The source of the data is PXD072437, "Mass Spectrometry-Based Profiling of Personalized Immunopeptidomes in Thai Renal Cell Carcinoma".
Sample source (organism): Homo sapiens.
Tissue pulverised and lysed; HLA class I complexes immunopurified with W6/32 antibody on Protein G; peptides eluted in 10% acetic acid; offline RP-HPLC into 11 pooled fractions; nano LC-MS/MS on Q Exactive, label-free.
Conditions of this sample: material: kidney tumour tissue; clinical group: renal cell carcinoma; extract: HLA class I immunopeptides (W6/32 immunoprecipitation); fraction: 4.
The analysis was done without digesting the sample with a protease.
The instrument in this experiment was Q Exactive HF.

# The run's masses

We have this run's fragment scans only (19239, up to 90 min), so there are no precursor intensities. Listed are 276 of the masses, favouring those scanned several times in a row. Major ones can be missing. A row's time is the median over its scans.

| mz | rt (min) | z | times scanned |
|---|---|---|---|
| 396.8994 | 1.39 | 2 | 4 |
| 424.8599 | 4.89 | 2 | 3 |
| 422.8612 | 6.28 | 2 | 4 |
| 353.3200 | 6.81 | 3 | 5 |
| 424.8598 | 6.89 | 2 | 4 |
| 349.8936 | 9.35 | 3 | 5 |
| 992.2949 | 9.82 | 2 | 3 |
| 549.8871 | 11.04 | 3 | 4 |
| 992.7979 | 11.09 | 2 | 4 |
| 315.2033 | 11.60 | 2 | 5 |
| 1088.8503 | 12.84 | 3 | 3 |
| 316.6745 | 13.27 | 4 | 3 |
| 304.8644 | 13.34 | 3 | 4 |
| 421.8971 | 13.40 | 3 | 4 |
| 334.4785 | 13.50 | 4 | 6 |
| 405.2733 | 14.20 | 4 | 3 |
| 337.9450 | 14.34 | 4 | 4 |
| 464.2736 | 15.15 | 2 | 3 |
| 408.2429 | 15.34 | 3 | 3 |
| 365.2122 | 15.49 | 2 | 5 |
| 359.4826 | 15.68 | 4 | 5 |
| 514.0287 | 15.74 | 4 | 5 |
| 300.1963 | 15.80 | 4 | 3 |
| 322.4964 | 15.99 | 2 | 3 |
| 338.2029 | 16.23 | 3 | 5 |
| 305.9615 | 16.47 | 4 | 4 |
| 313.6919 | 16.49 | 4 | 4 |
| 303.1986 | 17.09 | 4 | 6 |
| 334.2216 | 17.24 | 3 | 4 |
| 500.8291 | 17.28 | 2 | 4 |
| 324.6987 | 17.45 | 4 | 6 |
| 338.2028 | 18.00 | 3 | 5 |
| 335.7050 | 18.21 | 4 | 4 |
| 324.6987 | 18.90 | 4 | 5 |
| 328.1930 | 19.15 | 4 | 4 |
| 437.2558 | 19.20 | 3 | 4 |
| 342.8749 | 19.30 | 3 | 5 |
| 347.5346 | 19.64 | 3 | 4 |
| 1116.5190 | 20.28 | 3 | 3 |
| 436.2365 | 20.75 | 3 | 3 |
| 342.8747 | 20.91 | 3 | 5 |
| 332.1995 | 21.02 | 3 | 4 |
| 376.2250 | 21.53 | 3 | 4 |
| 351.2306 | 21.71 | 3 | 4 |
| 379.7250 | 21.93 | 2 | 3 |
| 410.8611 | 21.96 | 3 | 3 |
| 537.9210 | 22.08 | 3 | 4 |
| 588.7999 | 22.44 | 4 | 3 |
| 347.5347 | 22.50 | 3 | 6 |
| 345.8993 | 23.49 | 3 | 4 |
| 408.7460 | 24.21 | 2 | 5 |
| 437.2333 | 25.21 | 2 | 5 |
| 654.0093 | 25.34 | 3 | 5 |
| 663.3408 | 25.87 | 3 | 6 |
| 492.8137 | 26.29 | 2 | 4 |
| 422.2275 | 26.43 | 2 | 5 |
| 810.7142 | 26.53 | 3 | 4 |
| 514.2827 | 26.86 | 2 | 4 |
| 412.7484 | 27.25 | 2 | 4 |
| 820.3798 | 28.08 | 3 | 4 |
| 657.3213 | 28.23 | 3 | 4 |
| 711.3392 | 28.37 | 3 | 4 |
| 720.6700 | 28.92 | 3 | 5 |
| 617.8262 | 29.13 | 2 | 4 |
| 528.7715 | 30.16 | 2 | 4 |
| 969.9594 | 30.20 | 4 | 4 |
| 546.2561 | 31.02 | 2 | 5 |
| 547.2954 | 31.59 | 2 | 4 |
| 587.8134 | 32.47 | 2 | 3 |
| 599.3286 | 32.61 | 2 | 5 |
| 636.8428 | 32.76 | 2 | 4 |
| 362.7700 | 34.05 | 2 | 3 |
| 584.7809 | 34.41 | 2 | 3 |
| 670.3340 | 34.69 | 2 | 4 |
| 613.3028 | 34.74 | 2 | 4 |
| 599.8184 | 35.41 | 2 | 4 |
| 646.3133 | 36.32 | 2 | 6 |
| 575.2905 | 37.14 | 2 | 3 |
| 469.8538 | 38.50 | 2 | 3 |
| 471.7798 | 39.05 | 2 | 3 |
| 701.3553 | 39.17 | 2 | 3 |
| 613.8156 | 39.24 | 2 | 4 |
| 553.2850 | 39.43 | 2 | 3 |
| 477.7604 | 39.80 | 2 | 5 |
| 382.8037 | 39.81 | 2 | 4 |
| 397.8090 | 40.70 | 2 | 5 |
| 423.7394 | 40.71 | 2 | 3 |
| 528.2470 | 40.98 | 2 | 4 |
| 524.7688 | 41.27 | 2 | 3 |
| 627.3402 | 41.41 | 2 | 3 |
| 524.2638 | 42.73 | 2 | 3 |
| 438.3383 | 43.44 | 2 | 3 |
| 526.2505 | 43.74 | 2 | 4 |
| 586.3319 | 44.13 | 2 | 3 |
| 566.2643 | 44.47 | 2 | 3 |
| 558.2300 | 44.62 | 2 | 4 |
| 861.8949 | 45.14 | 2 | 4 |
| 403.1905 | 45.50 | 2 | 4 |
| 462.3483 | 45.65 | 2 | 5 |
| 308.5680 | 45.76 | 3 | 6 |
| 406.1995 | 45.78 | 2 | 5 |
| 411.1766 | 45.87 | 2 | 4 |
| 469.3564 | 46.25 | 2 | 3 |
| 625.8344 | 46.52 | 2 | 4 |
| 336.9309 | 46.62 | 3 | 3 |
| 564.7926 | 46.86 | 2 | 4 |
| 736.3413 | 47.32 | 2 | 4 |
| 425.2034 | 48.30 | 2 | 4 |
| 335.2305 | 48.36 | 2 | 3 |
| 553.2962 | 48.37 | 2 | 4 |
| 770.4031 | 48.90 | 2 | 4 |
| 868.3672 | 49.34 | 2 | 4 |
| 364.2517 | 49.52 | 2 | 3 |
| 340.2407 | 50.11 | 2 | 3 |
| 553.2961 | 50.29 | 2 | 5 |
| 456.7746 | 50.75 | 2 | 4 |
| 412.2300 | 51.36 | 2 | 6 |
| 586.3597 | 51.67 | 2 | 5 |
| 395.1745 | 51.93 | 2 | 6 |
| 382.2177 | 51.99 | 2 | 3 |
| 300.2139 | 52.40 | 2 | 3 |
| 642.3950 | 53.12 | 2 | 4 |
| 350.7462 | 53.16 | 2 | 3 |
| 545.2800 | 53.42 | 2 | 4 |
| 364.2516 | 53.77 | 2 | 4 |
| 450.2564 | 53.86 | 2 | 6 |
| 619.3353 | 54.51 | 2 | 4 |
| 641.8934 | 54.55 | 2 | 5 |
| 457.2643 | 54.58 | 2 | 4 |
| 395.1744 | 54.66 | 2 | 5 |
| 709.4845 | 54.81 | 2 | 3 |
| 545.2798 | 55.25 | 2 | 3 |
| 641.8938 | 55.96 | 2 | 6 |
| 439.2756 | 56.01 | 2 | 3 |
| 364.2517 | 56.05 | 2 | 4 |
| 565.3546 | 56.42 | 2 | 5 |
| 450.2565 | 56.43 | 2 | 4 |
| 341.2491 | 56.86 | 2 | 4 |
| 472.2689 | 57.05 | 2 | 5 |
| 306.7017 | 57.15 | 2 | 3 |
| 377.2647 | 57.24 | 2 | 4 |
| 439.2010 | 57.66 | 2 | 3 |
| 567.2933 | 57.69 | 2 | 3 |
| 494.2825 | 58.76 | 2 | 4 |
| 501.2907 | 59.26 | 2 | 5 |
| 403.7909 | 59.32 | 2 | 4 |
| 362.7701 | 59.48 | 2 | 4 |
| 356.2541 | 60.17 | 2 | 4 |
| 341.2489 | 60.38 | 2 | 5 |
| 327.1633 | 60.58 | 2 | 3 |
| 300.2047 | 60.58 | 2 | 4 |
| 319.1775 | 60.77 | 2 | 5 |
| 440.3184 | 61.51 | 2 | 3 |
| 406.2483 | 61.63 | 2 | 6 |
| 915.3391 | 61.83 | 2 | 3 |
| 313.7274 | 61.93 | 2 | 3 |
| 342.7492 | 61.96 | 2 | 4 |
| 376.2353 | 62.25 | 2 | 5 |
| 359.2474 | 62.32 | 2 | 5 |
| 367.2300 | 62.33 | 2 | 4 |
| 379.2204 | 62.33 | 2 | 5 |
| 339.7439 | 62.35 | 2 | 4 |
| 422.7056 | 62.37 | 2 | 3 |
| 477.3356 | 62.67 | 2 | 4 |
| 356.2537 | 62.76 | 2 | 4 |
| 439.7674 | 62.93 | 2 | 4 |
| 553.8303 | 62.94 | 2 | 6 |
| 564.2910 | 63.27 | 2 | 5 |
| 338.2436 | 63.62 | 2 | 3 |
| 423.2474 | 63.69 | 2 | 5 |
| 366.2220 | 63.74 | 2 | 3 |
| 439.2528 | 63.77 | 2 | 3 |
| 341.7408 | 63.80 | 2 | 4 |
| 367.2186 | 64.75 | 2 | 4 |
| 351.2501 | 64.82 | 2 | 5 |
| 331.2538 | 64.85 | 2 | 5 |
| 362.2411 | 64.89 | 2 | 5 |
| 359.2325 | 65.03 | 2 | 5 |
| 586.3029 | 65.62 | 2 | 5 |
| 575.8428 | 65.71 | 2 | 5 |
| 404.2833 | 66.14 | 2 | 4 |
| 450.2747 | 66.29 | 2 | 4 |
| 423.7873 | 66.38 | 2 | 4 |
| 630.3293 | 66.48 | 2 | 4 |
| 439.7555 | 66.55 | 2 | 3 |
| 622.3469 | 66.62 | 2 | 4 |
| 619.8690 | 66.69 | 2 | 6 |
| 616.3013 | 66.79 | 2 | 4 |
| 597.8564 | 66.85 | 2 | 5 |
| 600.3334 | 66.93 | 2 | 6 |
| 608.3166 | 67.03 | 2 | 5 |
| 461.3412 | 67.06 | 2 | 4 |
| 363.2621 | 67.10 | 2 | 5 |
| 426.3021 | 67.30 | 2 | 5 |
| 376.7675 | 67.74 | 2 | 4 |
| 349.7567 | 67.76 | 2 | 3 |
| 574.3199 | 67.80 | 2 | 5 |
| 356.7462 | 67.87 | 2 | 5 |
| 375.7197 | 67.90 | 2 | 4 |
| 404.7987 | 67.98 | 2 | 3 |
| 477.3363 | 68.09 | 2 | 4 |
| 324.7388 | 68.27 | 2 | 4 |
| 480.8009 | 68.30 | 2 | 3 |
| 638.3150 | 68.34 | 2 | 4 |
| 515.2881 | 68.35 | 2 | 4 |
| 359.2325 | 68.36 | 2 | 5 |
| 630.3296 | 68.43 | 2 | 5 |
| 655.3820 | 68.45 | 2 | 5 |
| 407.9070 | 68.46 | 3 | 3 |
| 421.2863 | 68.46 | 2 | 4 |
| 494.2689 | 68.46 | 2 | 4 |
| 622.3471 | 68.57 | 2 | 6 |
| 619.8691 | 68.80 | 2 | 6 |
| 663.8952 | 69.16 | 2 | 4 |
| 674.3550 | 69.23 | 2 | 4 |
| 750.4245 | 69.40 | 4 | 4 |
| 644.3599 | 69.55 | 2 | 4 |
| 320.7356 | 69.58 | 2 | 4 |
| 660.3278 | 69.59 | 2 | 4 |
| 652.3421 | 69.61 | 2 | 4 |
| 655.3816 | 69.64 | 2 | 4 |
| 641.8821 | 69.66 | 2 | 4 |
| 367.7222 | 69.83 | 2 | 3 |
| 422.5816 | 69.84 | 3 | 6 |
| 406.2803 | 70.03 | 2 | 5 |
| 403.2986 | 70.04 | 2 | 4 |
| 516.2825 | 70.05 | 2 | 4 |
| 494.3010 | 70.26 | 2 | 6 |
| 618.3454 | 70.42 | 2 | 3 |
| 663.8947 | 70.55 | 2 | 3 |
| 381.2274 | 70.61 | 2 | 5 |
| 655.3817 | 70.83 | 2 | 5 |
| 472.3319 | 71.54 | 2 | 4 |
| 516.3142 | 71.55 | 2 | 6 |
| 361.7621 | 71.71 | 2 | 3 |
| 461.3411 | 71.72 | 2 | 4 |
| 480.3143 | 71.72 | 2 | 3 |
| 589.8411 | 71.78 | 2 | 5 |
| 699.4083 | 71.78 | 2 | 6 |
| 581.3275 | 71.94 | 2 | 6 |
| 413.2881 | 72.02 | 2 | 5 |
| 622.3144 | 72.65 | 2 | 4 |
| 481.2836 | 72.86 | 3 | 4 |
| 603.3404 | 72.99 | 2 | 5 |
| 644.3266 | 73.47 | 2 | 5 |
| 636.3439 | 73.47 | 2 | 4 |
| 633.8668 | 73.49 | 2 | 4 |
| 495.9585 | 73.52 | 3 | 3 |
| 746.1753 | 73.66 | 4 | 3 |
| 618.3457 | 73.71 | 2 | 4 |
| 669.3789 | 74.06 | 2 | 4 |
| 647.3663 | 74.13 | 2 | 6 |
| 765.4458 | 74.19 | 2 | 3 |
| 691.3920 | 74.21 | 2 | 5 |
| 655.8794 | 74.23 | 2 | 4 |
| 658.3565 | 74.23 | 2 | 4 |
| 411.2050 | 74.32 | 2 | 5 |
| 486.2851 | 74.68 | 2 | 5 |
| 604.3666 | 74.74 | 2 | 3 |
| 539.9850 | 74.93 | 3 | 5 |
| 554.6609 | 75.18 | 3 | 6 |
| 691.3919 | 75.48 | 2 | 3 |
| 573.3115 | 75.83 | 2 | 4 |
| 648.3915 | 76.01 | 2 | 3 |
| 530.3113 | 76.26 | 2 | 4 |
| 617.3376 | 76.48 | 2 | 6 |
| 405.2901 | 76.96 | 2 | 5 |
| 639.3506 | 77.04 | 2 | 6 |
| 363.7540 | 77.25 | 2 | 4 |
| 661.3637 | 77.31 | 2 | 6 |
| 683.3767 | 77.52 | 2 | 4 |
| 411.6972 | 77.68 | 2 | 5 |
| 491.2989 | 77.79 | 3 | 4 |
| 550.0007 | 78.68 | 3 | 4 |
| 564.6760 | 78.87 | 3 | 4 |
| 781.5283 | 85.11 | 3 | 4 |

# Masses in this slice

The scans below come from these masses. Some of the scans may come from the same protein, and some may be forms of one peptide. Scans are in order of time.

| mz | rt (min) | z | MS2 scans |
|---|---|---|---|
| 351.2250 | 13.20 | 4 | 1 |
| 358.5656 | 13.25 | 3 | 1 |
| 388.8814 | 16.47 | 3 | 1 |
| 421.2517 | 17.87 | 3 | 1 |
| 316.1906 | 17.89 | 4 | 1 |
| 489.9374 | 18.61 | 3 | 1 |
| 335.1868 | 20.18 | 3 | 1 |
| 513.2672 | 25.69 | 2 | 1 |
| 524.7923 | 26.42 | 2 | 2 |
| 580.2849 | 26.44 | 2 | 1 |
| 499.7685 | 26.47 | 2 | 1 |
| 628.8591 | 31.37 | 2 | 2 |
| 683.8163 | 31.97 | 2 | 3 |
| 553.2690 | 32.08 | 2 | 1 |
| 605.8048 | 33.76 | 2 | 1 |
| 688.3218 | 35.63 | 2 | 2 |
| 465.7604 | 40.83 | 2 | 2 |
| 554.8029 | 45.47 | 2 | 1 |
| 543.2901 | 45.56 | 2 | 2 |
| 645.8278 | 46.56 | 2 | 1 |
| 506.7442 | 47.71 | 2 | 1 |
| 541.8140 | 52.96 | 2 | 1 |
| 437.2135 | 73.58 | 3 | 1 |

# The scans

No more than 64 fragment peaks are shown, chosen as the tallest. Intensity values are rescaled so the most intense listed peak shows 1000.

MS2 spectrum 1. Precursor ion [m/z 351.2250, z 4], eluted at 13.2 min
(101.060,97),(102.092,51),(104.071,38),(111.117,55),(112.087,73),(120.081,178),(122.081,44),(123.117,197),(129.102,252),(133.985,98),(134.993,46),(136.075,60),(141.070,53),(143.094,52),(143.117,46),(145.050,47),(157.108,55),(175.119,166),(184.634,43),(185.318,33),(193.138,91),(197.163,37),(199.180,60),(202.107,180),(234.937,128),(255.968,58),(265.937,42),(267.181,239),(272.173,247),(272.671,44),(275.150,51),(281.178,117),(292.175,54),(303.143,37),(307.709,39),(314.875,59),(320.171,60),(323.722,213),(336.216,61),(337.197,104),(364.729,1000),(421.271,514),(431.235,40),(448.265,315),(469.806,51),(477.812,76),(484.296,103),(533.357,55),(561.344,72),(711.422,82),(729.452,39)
Top hit: RYKLLGGLAVRR
Certainty: 99%
Protein: Small ribosomal subunit protein uS3 (RPS3, P23396)
Fragment ions:
364.729: y(7)++
421.271: y(8)++
448.265: b(3)
272.173: b(4)-H2O++
175.119: y(1)
281.178: b(4)++
484.296: y(4)-NH3
711.422: y(7)-NH3
477.812: y(9)++
112.087: imm. R-NH3
561.344: b(4)
336.216: y(6)++
320.171: b(2)
136.075: imm. Y
533.357: a(4)
157.108: y(1)-H2O
292.175: a(2)
431.235: b(3)-NH3
307.709: y(5)++
303.143: b(2)-NH3

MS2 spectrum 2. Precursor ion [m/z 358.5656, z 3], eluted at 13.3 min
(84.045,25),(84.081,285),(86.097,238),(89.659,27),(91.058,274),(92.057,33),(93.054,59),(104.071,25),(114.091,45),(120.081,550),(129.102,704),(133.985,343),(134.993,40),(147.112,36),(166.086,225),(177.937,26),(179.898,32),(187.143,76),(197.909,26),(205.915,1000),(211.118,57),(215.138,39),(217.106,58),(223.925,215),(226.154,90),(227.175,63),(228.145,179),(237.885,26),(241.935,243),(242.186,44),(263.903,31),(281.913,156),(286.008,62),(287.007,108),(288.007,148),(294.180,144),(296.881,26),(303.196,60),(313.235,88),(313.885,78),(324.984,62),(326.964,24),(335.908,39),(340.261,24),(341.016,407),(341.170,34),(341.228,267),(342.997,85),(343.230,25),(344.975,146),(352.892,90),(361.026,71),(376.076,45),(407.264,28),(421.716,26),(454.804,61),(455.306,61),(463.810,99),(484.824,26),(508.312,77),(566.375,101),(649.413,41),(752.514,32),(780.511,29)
Top hit: ARIPKTLKF
Certainty: 99%
Protein: Tumor necrosis factor receptor superfamily member 10C (TNFRSF10C, O14798)
Fragment ions:
120.081: imm. F
84.081: imm. K-NH3
341.228: b(3)
86.097: imm. L/I
166.086: y(1)
228.145: b(2)
294.180: y(2)
566.375: b(5)
352.892: p-NH3+++
313.235: a(3)
508.312: y(4)
454.804: b(8)++
455.306: b(8)++ M+1
211.118: b(2)-NH3
649.413: b(6)-H2O
752.514: a(7)
780.511: b(7)
407.264: y(3)

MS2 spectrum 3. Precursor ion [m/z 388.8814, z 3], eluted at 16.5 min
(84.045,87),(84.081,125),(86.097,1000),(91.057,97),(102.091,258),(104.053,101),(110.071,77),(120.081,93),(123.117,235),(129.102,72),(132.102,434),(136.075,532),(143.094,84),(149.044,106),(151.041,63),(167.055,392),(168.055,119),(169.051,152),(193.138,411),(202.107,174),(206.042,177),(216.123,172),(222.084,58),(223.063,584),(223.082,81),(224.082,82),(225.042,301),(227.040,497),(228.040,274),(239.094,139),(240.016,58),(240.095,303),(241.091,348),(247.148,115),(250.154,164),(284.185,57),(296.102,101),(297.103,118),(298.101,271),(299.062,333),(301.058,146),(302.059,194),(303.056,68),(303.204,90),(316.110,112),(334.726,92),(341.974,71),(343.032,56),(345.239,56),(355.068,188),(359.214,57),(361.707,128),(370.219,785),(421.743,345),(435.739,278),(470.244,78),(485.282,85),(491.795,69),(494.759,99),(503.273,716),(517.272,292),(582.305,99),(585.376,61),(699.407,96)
Top hit: ARNQLRMYL
Certainty: 98%
Protein: Protein YIF1B (YIF1B, Q5BJH7)
Fragment ions:
86.097: imm. L/I
370.219: b(6)++
136.075: imm. Y
132.102: y(1)
517.272: b(8)++
435.739: b(7)++
361.707: b(6)-NH3++
104.053: imm. M
582.305: y(4)
84.045: imm. Q-NH3
470.244: b(4)

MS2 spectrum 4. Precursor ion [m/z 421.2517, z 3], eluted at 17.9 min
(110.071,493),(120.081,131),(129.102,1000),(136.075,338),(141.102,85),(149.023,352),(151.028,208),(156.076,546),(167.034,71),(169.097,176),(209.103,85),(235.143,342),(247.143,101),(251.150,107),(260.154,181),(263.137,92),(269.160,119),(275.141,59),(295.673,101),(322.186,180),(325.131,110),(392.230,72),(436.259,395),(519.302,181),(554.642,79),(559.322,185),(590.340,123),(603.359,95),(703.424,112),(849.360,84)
Top hit: KYVPAIAHLIH
Certainty: 99%
Protein: Probable serine carboxypeptidase CPVL (CPVL, Q9H3G5)
Fragment ions:
156.076: y(1)
110.071: imm. H
436.259: y(8)++
235.143: int. YV-CO
136.075: imm. Y
559.322: b(5)
260.154: y(4)++
519.302: y(4)
322.186: int. IAH
169.097: int. PA
590.340: y(5)
269.160: y(2)
703.424: y(6)
251.150: y(2)-H2O
295.673: y(5)++
603.359: int. PAIAHL
263.137: int. YV
141.102: int. PA-CO
209.103: int. AH
275.141: b(2)-NH3

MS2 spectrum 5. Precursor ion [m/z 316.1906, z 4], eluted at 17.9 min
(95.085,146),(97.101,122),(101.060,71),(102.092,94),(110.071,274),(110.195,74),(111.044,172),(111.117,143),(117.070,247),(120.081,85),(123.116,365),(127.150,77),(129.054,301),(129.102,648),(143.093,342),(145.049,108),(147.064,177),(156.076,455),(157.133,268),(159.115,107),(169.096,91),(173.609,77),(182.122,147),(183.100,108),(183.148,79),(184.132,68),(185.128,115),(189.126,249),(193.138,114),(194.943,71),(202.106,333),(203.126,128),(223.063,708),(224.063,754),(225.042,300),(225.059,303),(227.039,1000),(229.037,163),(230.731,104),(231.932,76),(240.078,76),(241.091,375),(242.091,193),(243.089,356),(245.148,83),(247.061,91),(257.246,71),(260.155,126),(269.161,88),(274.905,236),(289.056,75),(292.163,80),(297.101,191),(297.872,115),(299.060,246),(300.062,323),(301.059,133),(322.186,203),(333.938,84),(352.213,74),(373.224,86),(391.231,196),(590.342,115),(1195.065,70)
Same neutral mass as scan 4, at another charge and at about the same time. Recurring here: scan 4's y(1), y(2), y(4)++ and y(5).
Top hit: KYVPAIAHLIH
Certainty: 90%
Protein: Probable serine carboxypeptidase CPVL (CPVL, Q9H3G5)
Fragment ions:
156.076: y(1)
110.071: imm. H
391.231: b(3)
260.155: y(4)++
590.342: y(5)
269.161: y(2)
373.224: b(3)-H2O
292.163: b(2)
352.213: y(6)++

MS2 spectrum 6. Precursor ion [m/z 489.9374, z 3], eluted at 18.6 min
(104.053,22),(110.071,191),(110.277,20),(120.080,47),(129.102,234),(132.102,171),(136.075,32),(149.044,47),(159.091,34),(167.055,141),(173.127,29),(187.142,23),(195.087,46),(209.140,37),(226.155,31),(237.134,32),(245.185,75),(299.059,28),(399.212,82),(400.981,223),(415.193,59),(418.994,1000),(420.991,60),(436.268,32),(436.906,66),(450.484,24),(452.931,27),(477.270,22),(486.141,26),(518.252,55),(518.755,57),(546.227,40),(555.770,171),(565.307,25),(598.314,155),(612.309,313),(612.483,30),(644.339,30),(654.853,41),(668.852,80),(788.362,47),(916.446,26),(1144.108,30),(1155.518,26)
Top hit: REEMLEKHGIIL
Certainty: 99%
Protein: Leucine-rich repeat flightless-interacting protein 1 (LRRFIP1, Q32MZ4)
Fragment ions:
612.309: b(10)++
110.071: imm. H
132.102: y(1)
555.770: b(9)++
668.852: b(11)++
245.185: y(2)
415.193: b(3)
518.755: b(8)-NH3++
518.252: b(8)-H2O++
788.362: b(6)
546.227: b(4)
916.446: b(7)
104.053: imm. M

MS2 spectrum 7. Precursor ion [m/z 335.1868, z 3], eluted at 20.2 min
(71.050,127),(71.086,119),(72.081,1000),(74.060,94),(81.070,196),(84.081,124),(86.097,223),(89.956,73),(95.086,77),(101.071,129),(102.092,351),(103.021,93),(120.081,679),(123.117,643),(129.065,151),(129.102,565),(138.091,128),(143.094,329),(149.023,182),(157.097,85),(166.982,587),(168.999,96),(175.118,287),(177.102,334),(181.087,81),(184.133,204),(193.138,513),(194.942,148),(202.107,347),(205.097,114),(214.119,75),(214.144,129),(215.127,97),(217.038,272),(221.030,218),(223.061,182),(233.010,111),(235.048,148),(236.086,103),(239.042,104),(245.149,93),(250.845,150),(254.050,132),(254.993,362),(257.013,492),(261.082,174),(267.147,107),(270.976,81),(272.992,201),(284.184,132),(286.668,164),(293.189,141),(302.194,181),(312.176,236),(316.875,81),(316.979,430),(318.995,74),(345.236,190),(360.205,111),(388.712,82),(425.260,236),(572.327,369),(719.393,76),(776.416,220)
Top hit: AGVGFFIHR
Certainty: 99%
Protein: Ephrin type-A receptor 2 (EPHA2, P29317)
Fragment ions:
72.081: imm. V
120.081: imm. F
572.327: y(4)
175.118: y(1)
312.176: y(2)
425.260: y(3)
86.097: imm. L/I
776.416: y(6)
286.668: y(4)++
129.065: b(2)
101.071: a(2)
360.205: y(5)++
267.147: b(4)-H2O
388.712: y(6)++
719.393: y(5)
214.119: int. GVG

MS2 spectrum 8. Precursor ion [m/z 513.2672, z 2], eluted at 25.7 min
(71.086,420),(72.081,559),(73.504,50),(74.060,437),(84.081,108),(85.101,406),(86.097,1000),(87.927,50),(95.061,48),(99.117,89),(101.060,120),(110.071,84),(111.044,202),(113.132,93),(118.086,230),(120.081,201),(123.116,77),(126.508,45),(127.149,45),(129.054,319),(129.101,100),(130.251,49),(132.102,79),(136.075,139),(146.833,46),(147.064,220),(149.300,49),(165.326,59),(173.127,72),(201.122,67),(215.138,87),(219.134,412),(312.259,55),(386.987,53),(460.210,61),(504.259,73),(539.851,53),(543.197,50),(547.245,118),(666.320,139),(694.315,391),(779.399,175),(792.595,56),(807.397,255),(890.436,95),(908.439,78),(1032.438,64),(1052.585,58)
Top hit: SRTDSFLTV
Certainty: 95%
Protein: Protein PTHB1 (BBS9, Q3SYG4)
Fragment ions:
86.097: imm. L/I
72.081: imm. V
74.060: imm. T
219.134: y(2)
694.315: b(6)
807.397: b(7)
118.086: y(1)
120.081: imm. F
779.399: a(7)
666.320: a(6)
547.245: b(5)
890.436: b(8)-H2O
215.138: int. LT
908.439: b(8)
504.259: p-H2O++
201.122: y(2)-H2O
460.210: b(4)

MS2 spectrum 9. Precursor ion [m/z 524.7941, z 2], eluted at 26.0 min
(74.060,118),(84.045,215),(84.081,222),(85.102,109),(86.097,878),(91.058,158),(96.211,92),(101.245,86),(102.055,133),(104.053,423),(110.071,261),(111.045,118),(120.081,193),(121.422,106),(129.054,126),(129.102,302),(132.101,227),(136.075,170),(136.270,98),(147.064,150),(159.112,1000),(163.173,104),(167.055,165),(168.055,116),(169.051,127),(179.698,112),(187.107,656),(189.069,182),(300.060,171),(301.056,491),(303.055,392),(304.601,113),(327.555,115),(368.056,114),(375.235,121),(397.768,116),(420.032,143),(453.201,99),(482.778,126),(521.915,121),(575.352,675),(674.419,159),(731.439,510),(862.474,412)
Top hit: SVMGVTVSRL
Certainty: 99%
Protein: Disco-interacting protein 2 homolog B (DIP2B, Q9P265)
Fragment ions:
159.112: a(2)
86.097: imm. L/I
575.352: y(5)
187.107: b(2)
731.439: y(7)
104.053: imm. M
862.474: y(8)
132.101: y(1)
189.069: int. MG
674.419: y(6)
375.235: y(3)
74.060: imm. T

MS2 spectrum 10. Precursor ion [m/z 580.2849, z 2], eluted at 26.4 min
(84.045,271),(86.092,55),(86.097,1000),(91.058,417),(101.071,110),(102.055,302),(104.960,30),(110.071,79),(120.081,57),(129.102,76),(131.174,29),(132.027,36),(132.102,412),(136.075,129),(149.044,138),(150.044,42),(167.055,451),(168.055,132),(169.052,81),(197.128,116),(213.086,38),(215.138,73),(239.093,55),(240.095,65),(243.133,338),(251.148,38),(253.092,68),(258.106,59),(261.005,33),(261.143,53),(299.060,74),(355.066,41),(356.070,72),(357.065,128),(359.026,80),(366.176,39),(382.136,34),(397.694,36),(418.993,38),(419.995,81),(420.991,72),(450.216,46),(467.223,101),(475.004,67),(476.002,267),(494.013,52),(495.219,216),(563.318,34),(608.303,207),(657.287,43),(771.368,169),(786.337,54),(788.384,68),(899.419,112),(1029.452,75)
Top hit: IEDHIYQEL
Certainty: 99%
Protein: Transcription elongation factor A protein 3 (TCEA3, O75764)
Fragment ions:
86.097: imm. L/I
132.102: y(1)
243.133: b(2)
102.055: imm. E
84.045: imm. E-H2O
495.219: b(4)
608.303: b(5)
771.368: b(6)
136.075: imm. Y
899.419: b(7)
101.071: imm. Q
467.223: a(4)
110.071: imm. H
1029.452: y(8)-NH3
215.138: a(2)
253.092: int. DH
258.106: int. QE
261.143: y(2)
450.216: b(7)++
366.176: int. DHI
251.148: int. HI
382.136: int. EDH

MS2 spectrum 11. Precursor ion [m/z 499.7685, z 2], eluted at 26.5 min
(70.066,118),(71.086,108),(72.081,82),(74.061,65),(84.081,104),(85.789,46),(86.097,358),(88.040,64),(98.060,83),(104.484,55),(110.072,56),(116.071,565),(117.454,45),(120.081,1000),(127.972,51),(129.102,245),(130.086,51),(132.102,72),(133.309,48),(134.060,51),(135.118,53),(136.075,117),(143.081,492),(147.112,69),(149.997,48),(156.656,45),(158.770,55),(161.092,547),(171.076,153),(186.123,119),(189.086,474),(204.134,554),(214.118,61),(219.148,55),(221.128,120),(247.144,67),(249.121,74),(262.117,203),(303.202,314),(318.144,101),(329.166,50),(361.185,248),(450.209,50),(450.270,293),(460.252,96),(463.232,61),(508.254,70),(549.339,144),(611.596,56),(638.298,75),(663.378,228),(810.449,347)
Top hit: STFNVFVGK
Certainty: 99%
Protein: Peptidyl-prolyl cis-trans isomerase FKBP9 (FKBP9, O95302)
Fragment ions:
120.081: imm. F
204.134: y(2)
161.092: a(2)
189.086: b(2)
810.449: y(7)
303.202: y(3)
450.270: y(4)
361.185: int. FNV
129.102: y(1)-H2O
663.378: y(6)
262.117: int. FN
171.076: b(2)-H2O
549.339: y(5)
221.128: int. TF-CO
186.123: y(2)-H2O
84.081: imm. K-NH3
318.144: b(3)-H2O
460.252: int. NVFV
72.081: imm. V
249.121: int. TF
508.254: int. FNVF
147.112: y(1)
247.144: int. VF
74.061: imm. T
214.118: int. NV
219.148: int. VF-CO
130.086: y(1)-NH3

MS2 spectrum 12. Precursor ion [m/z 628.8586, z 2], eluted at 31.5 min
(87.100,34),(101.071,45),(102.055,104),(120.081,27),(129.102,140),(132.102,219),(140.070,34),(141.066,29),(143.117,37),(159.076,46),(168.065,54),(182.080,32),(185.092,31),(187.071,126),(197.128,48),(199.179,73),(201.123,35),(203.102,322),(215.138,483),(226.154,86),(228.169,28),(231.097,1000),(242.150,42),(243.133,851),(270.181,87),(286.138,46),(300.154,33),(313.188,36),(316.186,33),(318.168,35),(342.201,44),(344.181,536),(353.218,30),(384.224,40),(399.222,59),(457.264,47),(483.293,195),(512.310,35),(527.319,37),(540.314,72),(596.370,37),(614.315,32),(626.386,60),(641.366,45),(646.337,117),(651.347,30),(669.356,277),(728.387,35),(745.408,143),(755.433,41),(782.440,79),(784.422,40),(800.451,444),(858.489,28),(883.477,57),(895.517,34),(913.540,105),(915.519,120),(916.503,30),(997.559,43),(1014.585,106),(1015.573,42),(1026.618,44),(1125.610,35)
Top hit: LEVGIVKEEQL
Certainty: 99%
Protein: Eukaryotic translation initiation factor 1b (EIF1B, O60739)
Fragment ions:
243.133: b(2)
215.138: a(2)
132.102: y(1)
745.408: y(6)
915.519: y(8)
646.337: y(5)
1014.585: y(9)
102.055: imm. E
270.181: int. VGI
399.222: b(4)
286.138: int. EVG
101.071: imm. Q
342.201: b(3)
997.559: b(9)
242.150: y(2)-H2O
1125.610: b(10)
512.310: b(5)
728.387: y(6)-NH3
858.489: y(7)

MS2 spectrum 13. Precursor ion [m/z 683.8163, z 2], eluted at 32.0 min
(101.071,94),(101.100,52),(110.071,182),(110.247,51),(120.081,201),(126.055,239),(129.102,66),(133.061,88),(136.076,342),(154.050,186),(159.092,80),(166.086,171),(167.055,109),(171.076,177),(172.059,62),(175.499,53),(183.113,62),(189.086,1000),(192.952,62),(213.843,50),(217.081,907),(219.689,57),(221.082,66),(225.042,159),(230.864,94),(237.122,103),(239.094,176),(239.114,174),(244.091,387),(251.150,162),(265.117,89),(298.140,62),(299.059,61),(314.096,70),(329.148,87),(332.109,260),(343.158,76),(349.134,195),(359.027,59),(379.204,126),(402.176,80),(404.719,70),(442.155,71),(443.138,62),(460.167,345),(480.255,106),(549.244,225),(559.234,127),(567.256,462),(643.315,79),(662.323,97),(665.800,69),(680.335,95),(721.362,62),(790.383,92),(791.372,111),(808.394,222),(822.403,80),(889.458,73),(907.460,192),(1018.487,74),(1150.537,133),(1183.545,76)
Top hit: SEDQVQIHTYF
Certainty: 99%
Protein: Peptidyl-prolyl cis-trans isomerase FKBP9 (FKBP9, O95302)
Fragment ions:
189.086: a(2)
217.081: b(2)
567.256: y(4)
244.091: int. DQ
460.167: b(4)
136.076: imm. Y
332.109: b(3)
549.244: y(4)-H2O
808.394: y(6)
120.081: imm. F
907.460: y(7)
110.071: imm. H
239.114: int. HT
166.086: y(1)
251.150: int. IH
1150.537: y(9)
559.234: b(5)
379.204: int. QIH
791.372: y(6)-NH3
480.255: int. QIHT
237.122: int. TY-CO
662.323: y(5)-H2O
680.335: y(5)
101.071: imm. Q
790.383: y(6)-H2O
265.117: int. TY
329.148: y(2)
402.176: int. HTY
1183.545: b(10)-H2O
343.158: int. DQV
1018.487: y(8)-NH3
889.458: y(7)-H2O
442.155: b(4)-H2O
314.096: b(3)-H2O
443.138: b(4)-NH3

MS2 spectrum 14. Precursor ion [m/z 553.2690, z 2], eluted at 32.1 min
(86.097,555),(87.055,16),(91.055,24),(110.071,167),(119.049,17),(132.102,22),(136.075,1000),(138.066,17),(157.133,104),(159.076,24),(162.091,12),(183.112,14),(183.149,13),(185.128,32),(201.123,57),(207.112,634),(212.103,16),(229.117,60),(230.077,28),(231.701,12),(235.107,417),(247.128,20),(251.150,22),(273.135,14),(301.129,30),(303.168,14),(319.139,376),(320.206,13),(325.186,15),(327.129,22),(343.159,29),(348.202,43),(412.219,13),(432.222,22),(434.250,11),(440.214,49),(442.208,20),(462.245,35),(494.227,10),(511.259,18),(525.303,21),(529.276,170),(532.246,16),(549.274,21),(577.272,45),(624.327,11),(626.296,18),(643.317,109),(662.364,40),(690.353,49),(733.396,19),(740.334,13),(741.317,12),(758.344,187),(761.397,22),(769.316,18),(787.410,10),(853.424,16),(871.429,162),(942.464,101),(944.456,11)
Top hit: YAIDNPLHY
Certainty: 99%
Protein: CCR4-NOT transcription complex subunit 1 (CNOT1, A5YKK6)
Fragment ions:
136.075: imm. Y
207.112: a(2)
86.097: imm. L/I
235.107: b(2)
319.139: y(2)
758.344: y(6)
529.276: y(4)
110.071: imm. H
871.429: y(7)
643.317: y(5)
157.133: int. AI-CO
942.464: y(8)
229.117: int. ID
201.123: int. ID-CO
440.214: int. IDNP
348.202: int. PLH
462.245: int. NPLH
185.128: int. AI
301.129: y(2)-H2O
343.159: int. IDN
230.077: int. DN
327.129: int. DNP
432.222: y(3)
251.150: int. LH
626.296: y(5)-NH3
853.424: y(7)-H2O
212.103: int. NP
87.055: imm. N
325.186: int. NPL
740.334: y(6)-H2O
741.317: y(6)-NH3

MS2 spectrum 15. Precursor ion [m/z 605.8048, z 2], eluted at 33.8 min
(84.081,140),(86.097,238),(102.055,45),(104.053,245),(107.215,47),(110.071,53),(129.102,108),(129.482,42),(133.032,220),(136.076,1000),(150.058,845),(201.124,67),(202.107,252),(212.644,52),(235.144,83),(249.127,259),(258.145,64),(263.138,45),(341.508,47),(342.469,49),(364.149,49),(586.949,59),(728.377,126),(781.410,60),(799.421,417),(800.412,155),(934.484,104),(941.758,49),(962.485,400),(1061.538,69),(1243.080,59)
Top hit: KEILDEAYVM
Certainty: 99%
Protein: Epidermal growth factor receptor (EGFR, P00533) (or a close relative)
Fragment ions:
136.076: imm. Y
150.058: y(1)
799.421: b(7)
962.485: b(8)
249.127: y(2)
104.053: imm. M
86.097: imm. L/I
84.081: imm. K-NH3
728.377: b(6)
934.484: a(8)
235.144: int. YV-CO
1061.538: b(9)
258.145: b(2)
781.410: b(7)-H2O
364.149: int. EAY
102.055: imm. E
263.138: int. YV

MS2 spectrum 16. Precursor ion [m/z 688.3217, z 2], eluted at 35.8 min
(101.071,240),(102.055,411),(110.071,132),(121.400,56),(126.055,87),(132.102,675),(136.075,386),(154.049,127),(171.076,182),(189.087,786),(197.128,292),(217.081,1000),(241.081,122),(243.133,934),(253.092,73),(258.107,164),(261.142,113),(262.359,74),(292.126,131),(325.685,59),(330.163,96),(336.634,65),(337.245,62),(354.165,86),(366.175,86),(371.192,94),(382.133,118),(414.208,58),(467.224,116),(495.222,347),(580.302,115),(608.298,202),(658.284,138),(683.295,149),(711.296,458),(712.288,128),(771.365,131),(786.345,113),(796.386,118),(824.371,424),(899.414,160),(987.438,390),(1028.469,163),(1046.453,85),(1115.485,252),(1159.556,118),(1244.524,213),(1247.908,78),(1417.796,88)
Compared with scan 10, this peptide measures about 216.07 Da heavier. Recurring here: that scan's y(1) and y(2). Shifted by that mass: that scan's b(4) to 711.296 (b(6) here), b(5) to 824.371 (b(7) here), b(6) to 987.438 (b(8) here), b(7) to 1115.485 (b(9) here).
Top hit: SEIEDHIYQEL
Certainty: 99%
Protein: Transcription elongation factor A protein 3 (TCEA3, O75764)
Fragment ions:
217.081: b(2)
243.133: y(2)-H2O
189.087: a(2)
132.102: y(1)
711.296: b(6)
824.371: b(7)
102.055: imm. E
987.438: b(8)
136.075: imm. Y
1115.485: b(9)
101.071: imm. Q
1244.524: b(10)
258.107: int. QE
1028.469: y(8)-H2O
899.414: y(7)-H2O
683.295: a(6)
110.071: imm. H
292.126: int. YQ
382.133: int. EDH
1159.556: y(9)
261.142: y(2)
330.163: b(3)
371.192: y(3)-H2O
366.175: int. DHI
1046.453: y(8)
253.092: int. DH
414.208: int. HIY

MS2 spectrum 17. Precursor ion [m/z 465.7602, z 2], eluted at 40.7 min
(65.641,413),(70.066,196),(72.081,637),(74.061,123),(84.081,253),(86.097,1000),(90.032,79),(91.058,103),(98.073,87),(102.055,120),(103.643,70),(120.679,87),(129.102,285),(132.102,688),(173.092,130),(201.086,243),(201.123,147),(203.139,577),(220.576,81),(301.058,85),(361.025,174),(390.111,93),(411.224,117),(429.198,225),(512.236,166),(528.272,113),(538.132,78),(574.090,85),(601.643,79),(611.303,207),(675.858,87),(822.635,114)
Top hit: AEEVVTVAL
Certainty: 99%
Protein: UBX domain-containing protein 8 (UBXN8, O00124)
Fragment ions:
86.097: imm. L/I
132.102: y(1)
72.081: imm. V
203.139: y(2)
201.086: b(2)
429.198: b(4)
611.303: b(6)-H2O
201.123: int. VT
173.092: a(2)
74.061: imm. T
102.055: imm. E
528.272: b(5)

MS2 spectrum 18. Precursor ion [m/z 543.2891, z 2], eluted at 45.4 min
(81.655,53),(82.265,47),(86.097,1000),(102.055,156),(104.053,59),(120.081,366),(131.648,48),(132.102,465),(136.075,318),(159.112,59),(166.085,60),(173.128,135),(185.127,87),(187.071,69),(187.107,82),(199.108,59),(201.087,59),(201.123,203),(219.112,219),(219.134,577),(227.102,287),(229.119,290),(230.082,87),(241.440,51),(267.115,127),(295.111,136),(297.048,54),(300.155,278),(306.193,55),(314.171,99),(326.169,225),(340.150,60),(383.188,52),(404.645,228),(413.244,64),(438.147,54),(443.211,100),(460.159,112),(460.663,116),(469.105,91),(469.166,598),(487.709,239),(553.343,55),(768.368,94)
Top hit: VEALEPEVSL
Certainty: 99%
Protein: Immediate early response gene 2 protein (IER2, Q9BTL4)
Fragment ions:
86.097: imm. L/I
219.134: y(2)
132.102: y(1)
229.119: b(2)
300.155: b(3)
326.169: int. PEV
201.123: a(2)
102.055: imm. E
443.211: int. EALE
314.171: int. EAL
413.244: b(4)

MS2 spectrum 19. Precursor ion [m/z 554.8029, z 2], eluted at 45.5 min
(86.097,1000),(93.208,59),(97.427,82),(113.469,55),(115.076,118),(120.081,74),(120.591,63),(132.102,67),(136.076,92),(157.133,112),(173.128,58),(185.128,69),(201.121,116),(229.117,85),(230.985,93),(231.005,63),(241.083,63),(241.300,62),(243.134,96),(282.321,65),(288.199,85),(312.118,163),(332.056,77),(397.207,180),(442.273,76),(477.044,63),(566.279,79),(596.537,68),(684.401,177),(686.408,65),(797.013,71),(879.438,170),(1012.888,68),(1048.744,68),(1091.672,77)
Top hit: [-17.0265]-QEALEPAVRL
Certainty: 99%
Protein: Exosome complex component MTR3 (EXOSC6, Q5RKV6)
Fragment ions:
86.097: imm. L/I
397.207: int. EPAV
684.401: y(6)
312.118: b(3)
288.199: y(2)
132.102: y(1)
241.083: b(2)

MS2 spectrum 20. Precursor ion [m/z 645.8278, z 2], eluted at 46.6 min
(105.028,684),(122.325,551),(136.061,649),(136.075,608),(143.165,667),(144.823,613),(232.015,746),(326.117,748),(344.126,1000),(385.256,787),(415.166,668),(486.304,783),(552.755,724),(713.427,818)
Top hit: [-17.0265]-QTMAYNITPLR
Certainty: 99%
Protein: Cold shock domain-containing protein E1 (CSDE1, O75534)
Fragment ions:
344.126: b(3)
713.427: y(6)
385.256: y(3)
486.304: y(4)
326.117: b(3)-H2O
415.166: b(4)
136.075: imm. Y

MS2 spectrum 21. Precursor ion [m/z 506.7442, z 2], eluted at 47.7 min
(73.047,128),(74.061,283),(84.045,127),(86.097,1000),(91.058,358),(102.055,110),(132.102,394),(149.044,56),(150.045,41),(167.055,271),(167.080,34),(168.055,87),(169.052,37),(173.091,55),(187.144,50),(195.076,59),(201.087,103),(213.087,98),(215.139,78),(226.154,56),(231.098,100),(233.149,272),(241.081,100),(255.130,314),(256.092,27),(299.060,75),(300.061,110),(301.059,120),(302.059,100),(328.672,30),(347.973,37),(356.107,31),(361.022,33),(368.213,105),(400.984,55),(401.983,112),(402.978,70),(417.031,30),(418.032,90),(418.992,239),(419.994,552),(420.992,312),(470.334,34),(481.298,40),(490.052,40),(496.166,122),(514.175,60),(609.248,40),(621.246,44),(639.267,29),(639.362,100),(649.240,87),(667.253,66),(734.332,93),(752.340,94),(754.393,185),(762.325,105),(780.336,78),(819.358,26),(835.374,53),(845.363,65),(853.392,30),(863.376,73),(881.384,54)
Top hit: TEAYIDSTL
Certainty: 60%
Protein: Voltage-dependent calcium channel subunit alpha-2/delta-3 (CACNA2D3, Q8IZS8), if the peptide is right
Fragment ions:
86.097: imm. L/I
132.102: y(1)
74.061: a(1)
233.149: y(2)
84.045: imm. E-H2O
102.055: imm. E
762.325: b(7)-H2O
231.098: b(2)
213.087: b(2)-H2O
752.340: a(7)
215.139: y(2)-H2O
780.336: b(7)
863.376: b(8)-H2O
881.384: b(8)
853.392: a(8)

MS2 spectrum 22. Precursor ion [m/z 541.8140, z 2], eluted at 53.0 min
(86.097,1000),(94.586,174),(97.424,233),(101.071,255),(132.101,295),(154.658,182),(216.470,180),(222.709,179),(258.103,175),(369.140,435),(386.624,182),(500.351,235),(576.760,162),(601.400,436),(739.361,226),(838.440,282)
Top hit: [-17.0265]-QEQITRVLL
Certainty: 99%
Protein: CCR4-NOT transcription complex subunit 1 (CNOT1, A5YKK6)
Fragment ions:
86.097: imm. L/I
601.400: y(5)
369.140: b(3)
132.101: y(1)
838.440: b(7)
101.071: imm. Q
500.351: y(4)
739.361: b(6)

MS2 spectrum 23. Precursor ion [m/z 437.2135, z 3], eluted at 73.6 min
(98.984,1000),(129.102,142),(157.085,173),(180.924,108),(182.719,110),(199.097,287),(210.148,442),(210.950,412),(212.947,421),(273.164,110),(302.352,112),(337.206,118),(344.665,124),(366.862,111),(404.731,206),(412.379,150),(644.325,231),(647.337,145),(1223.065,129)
Top hit: none found

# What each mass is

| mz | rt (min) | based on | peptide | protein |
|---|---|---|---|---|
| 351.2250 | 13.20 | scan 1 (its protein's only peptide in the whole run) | RYKLLGGLAVRR | RPS3 (rests on one peptide) |
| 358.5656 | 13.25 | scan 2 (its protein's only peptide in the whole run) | ARIPKTLKF | TNFRSF10C (rests on one peptide) |
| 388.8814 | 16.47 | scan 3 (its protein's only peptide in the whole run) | ARNQLRMYL | YIF1B (rests on one peptide) |
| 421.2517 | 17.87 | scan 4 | KYVPAIAHLIH | CPVL |
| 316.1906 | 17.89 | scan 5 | KYVPAIAHLIH | CPVL |
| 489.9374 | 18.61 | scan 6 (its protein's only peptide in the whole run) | REEMLEKHGIIL | LRRFIP1 (rests on one peptide) |
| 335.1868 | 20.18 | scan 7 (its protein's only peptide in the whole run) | AGVGFFIHR | EPHA2 (rests on one peptide) |
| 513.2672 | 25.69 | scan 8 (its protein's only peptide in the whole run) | SRTDSFLTV | BBS9 (rests on one peptide) |
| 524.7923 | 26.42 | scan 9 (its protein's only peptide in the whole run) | SVMGVTVSRL | DIP2B (rests on one peptide) |
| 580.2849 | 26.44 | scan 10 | IEDHIYQEL | TCEA3 |
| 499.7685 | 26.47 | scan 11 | STFNVFVGK | FKBP9 |
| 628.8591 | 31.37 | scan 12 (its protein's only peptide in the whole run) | LEVGIVKEEQL | EIF1B (rests on one peptide) |
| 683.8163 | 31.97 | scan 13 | SEDQVQIHTYF | FKBP9 |
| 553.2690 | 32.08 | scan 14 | YAIDNPLHY | CNOT1 |
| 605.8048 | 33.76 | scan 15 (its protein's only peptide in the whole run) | KEILDEAYVM | EGFR (or a close relative) (rests on one peptide) |
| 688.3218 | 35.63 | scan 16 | SEIEDHIYQEL | TCEA3 |
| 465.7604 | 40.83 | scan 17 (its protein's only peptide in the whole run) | AEEVVTVAL | UBXN8 (rests on one peptide) |
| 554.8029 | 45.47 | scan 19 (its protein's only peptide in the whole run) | [-17.0265]-QEALEPAVRL | EXOSC6 (rests on one peptide) |
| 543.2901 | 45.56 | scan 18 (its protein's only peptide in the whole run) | VEALEPEVSL | IER2 (rests on one peptide) |
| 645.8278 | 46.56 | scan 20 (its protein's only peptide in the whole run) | [-17.0265]-QTMAYNITPLR | CSDE1 (rests on one peptide) |
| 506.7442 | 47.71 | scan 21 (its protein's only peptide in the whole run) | TEAYIDSTL (uncertain) | CACNA2D3, if the peptide is right (rests on one peptide) |
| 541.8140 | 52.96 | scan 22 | [-17.0265]-QEQITRVLL | CNOT1 |
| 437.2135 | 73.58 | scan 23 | unknown | - |

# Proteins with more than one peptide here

- Scans 10 and 16: 2 peptides of Transcription elongation factor A protein 3 (TCEA3, O75764). These scans cover residues 217-227 of its 348 residues.
- Scans 11 and 13: 2 peptides of Peptidyl-prolyl cis-trans isomerase FKBP9 (FKBP9, O95302). These scans cover residues 79-87 and 144-154 of its 570 residues.
- Scans 14 and 22: 2 peptides of CCR4-NOT transcription complex subunit 1 (CNOT1, A5YKK6). These scans cover residues 93-101 and 2301-2309 of its 2376 residues.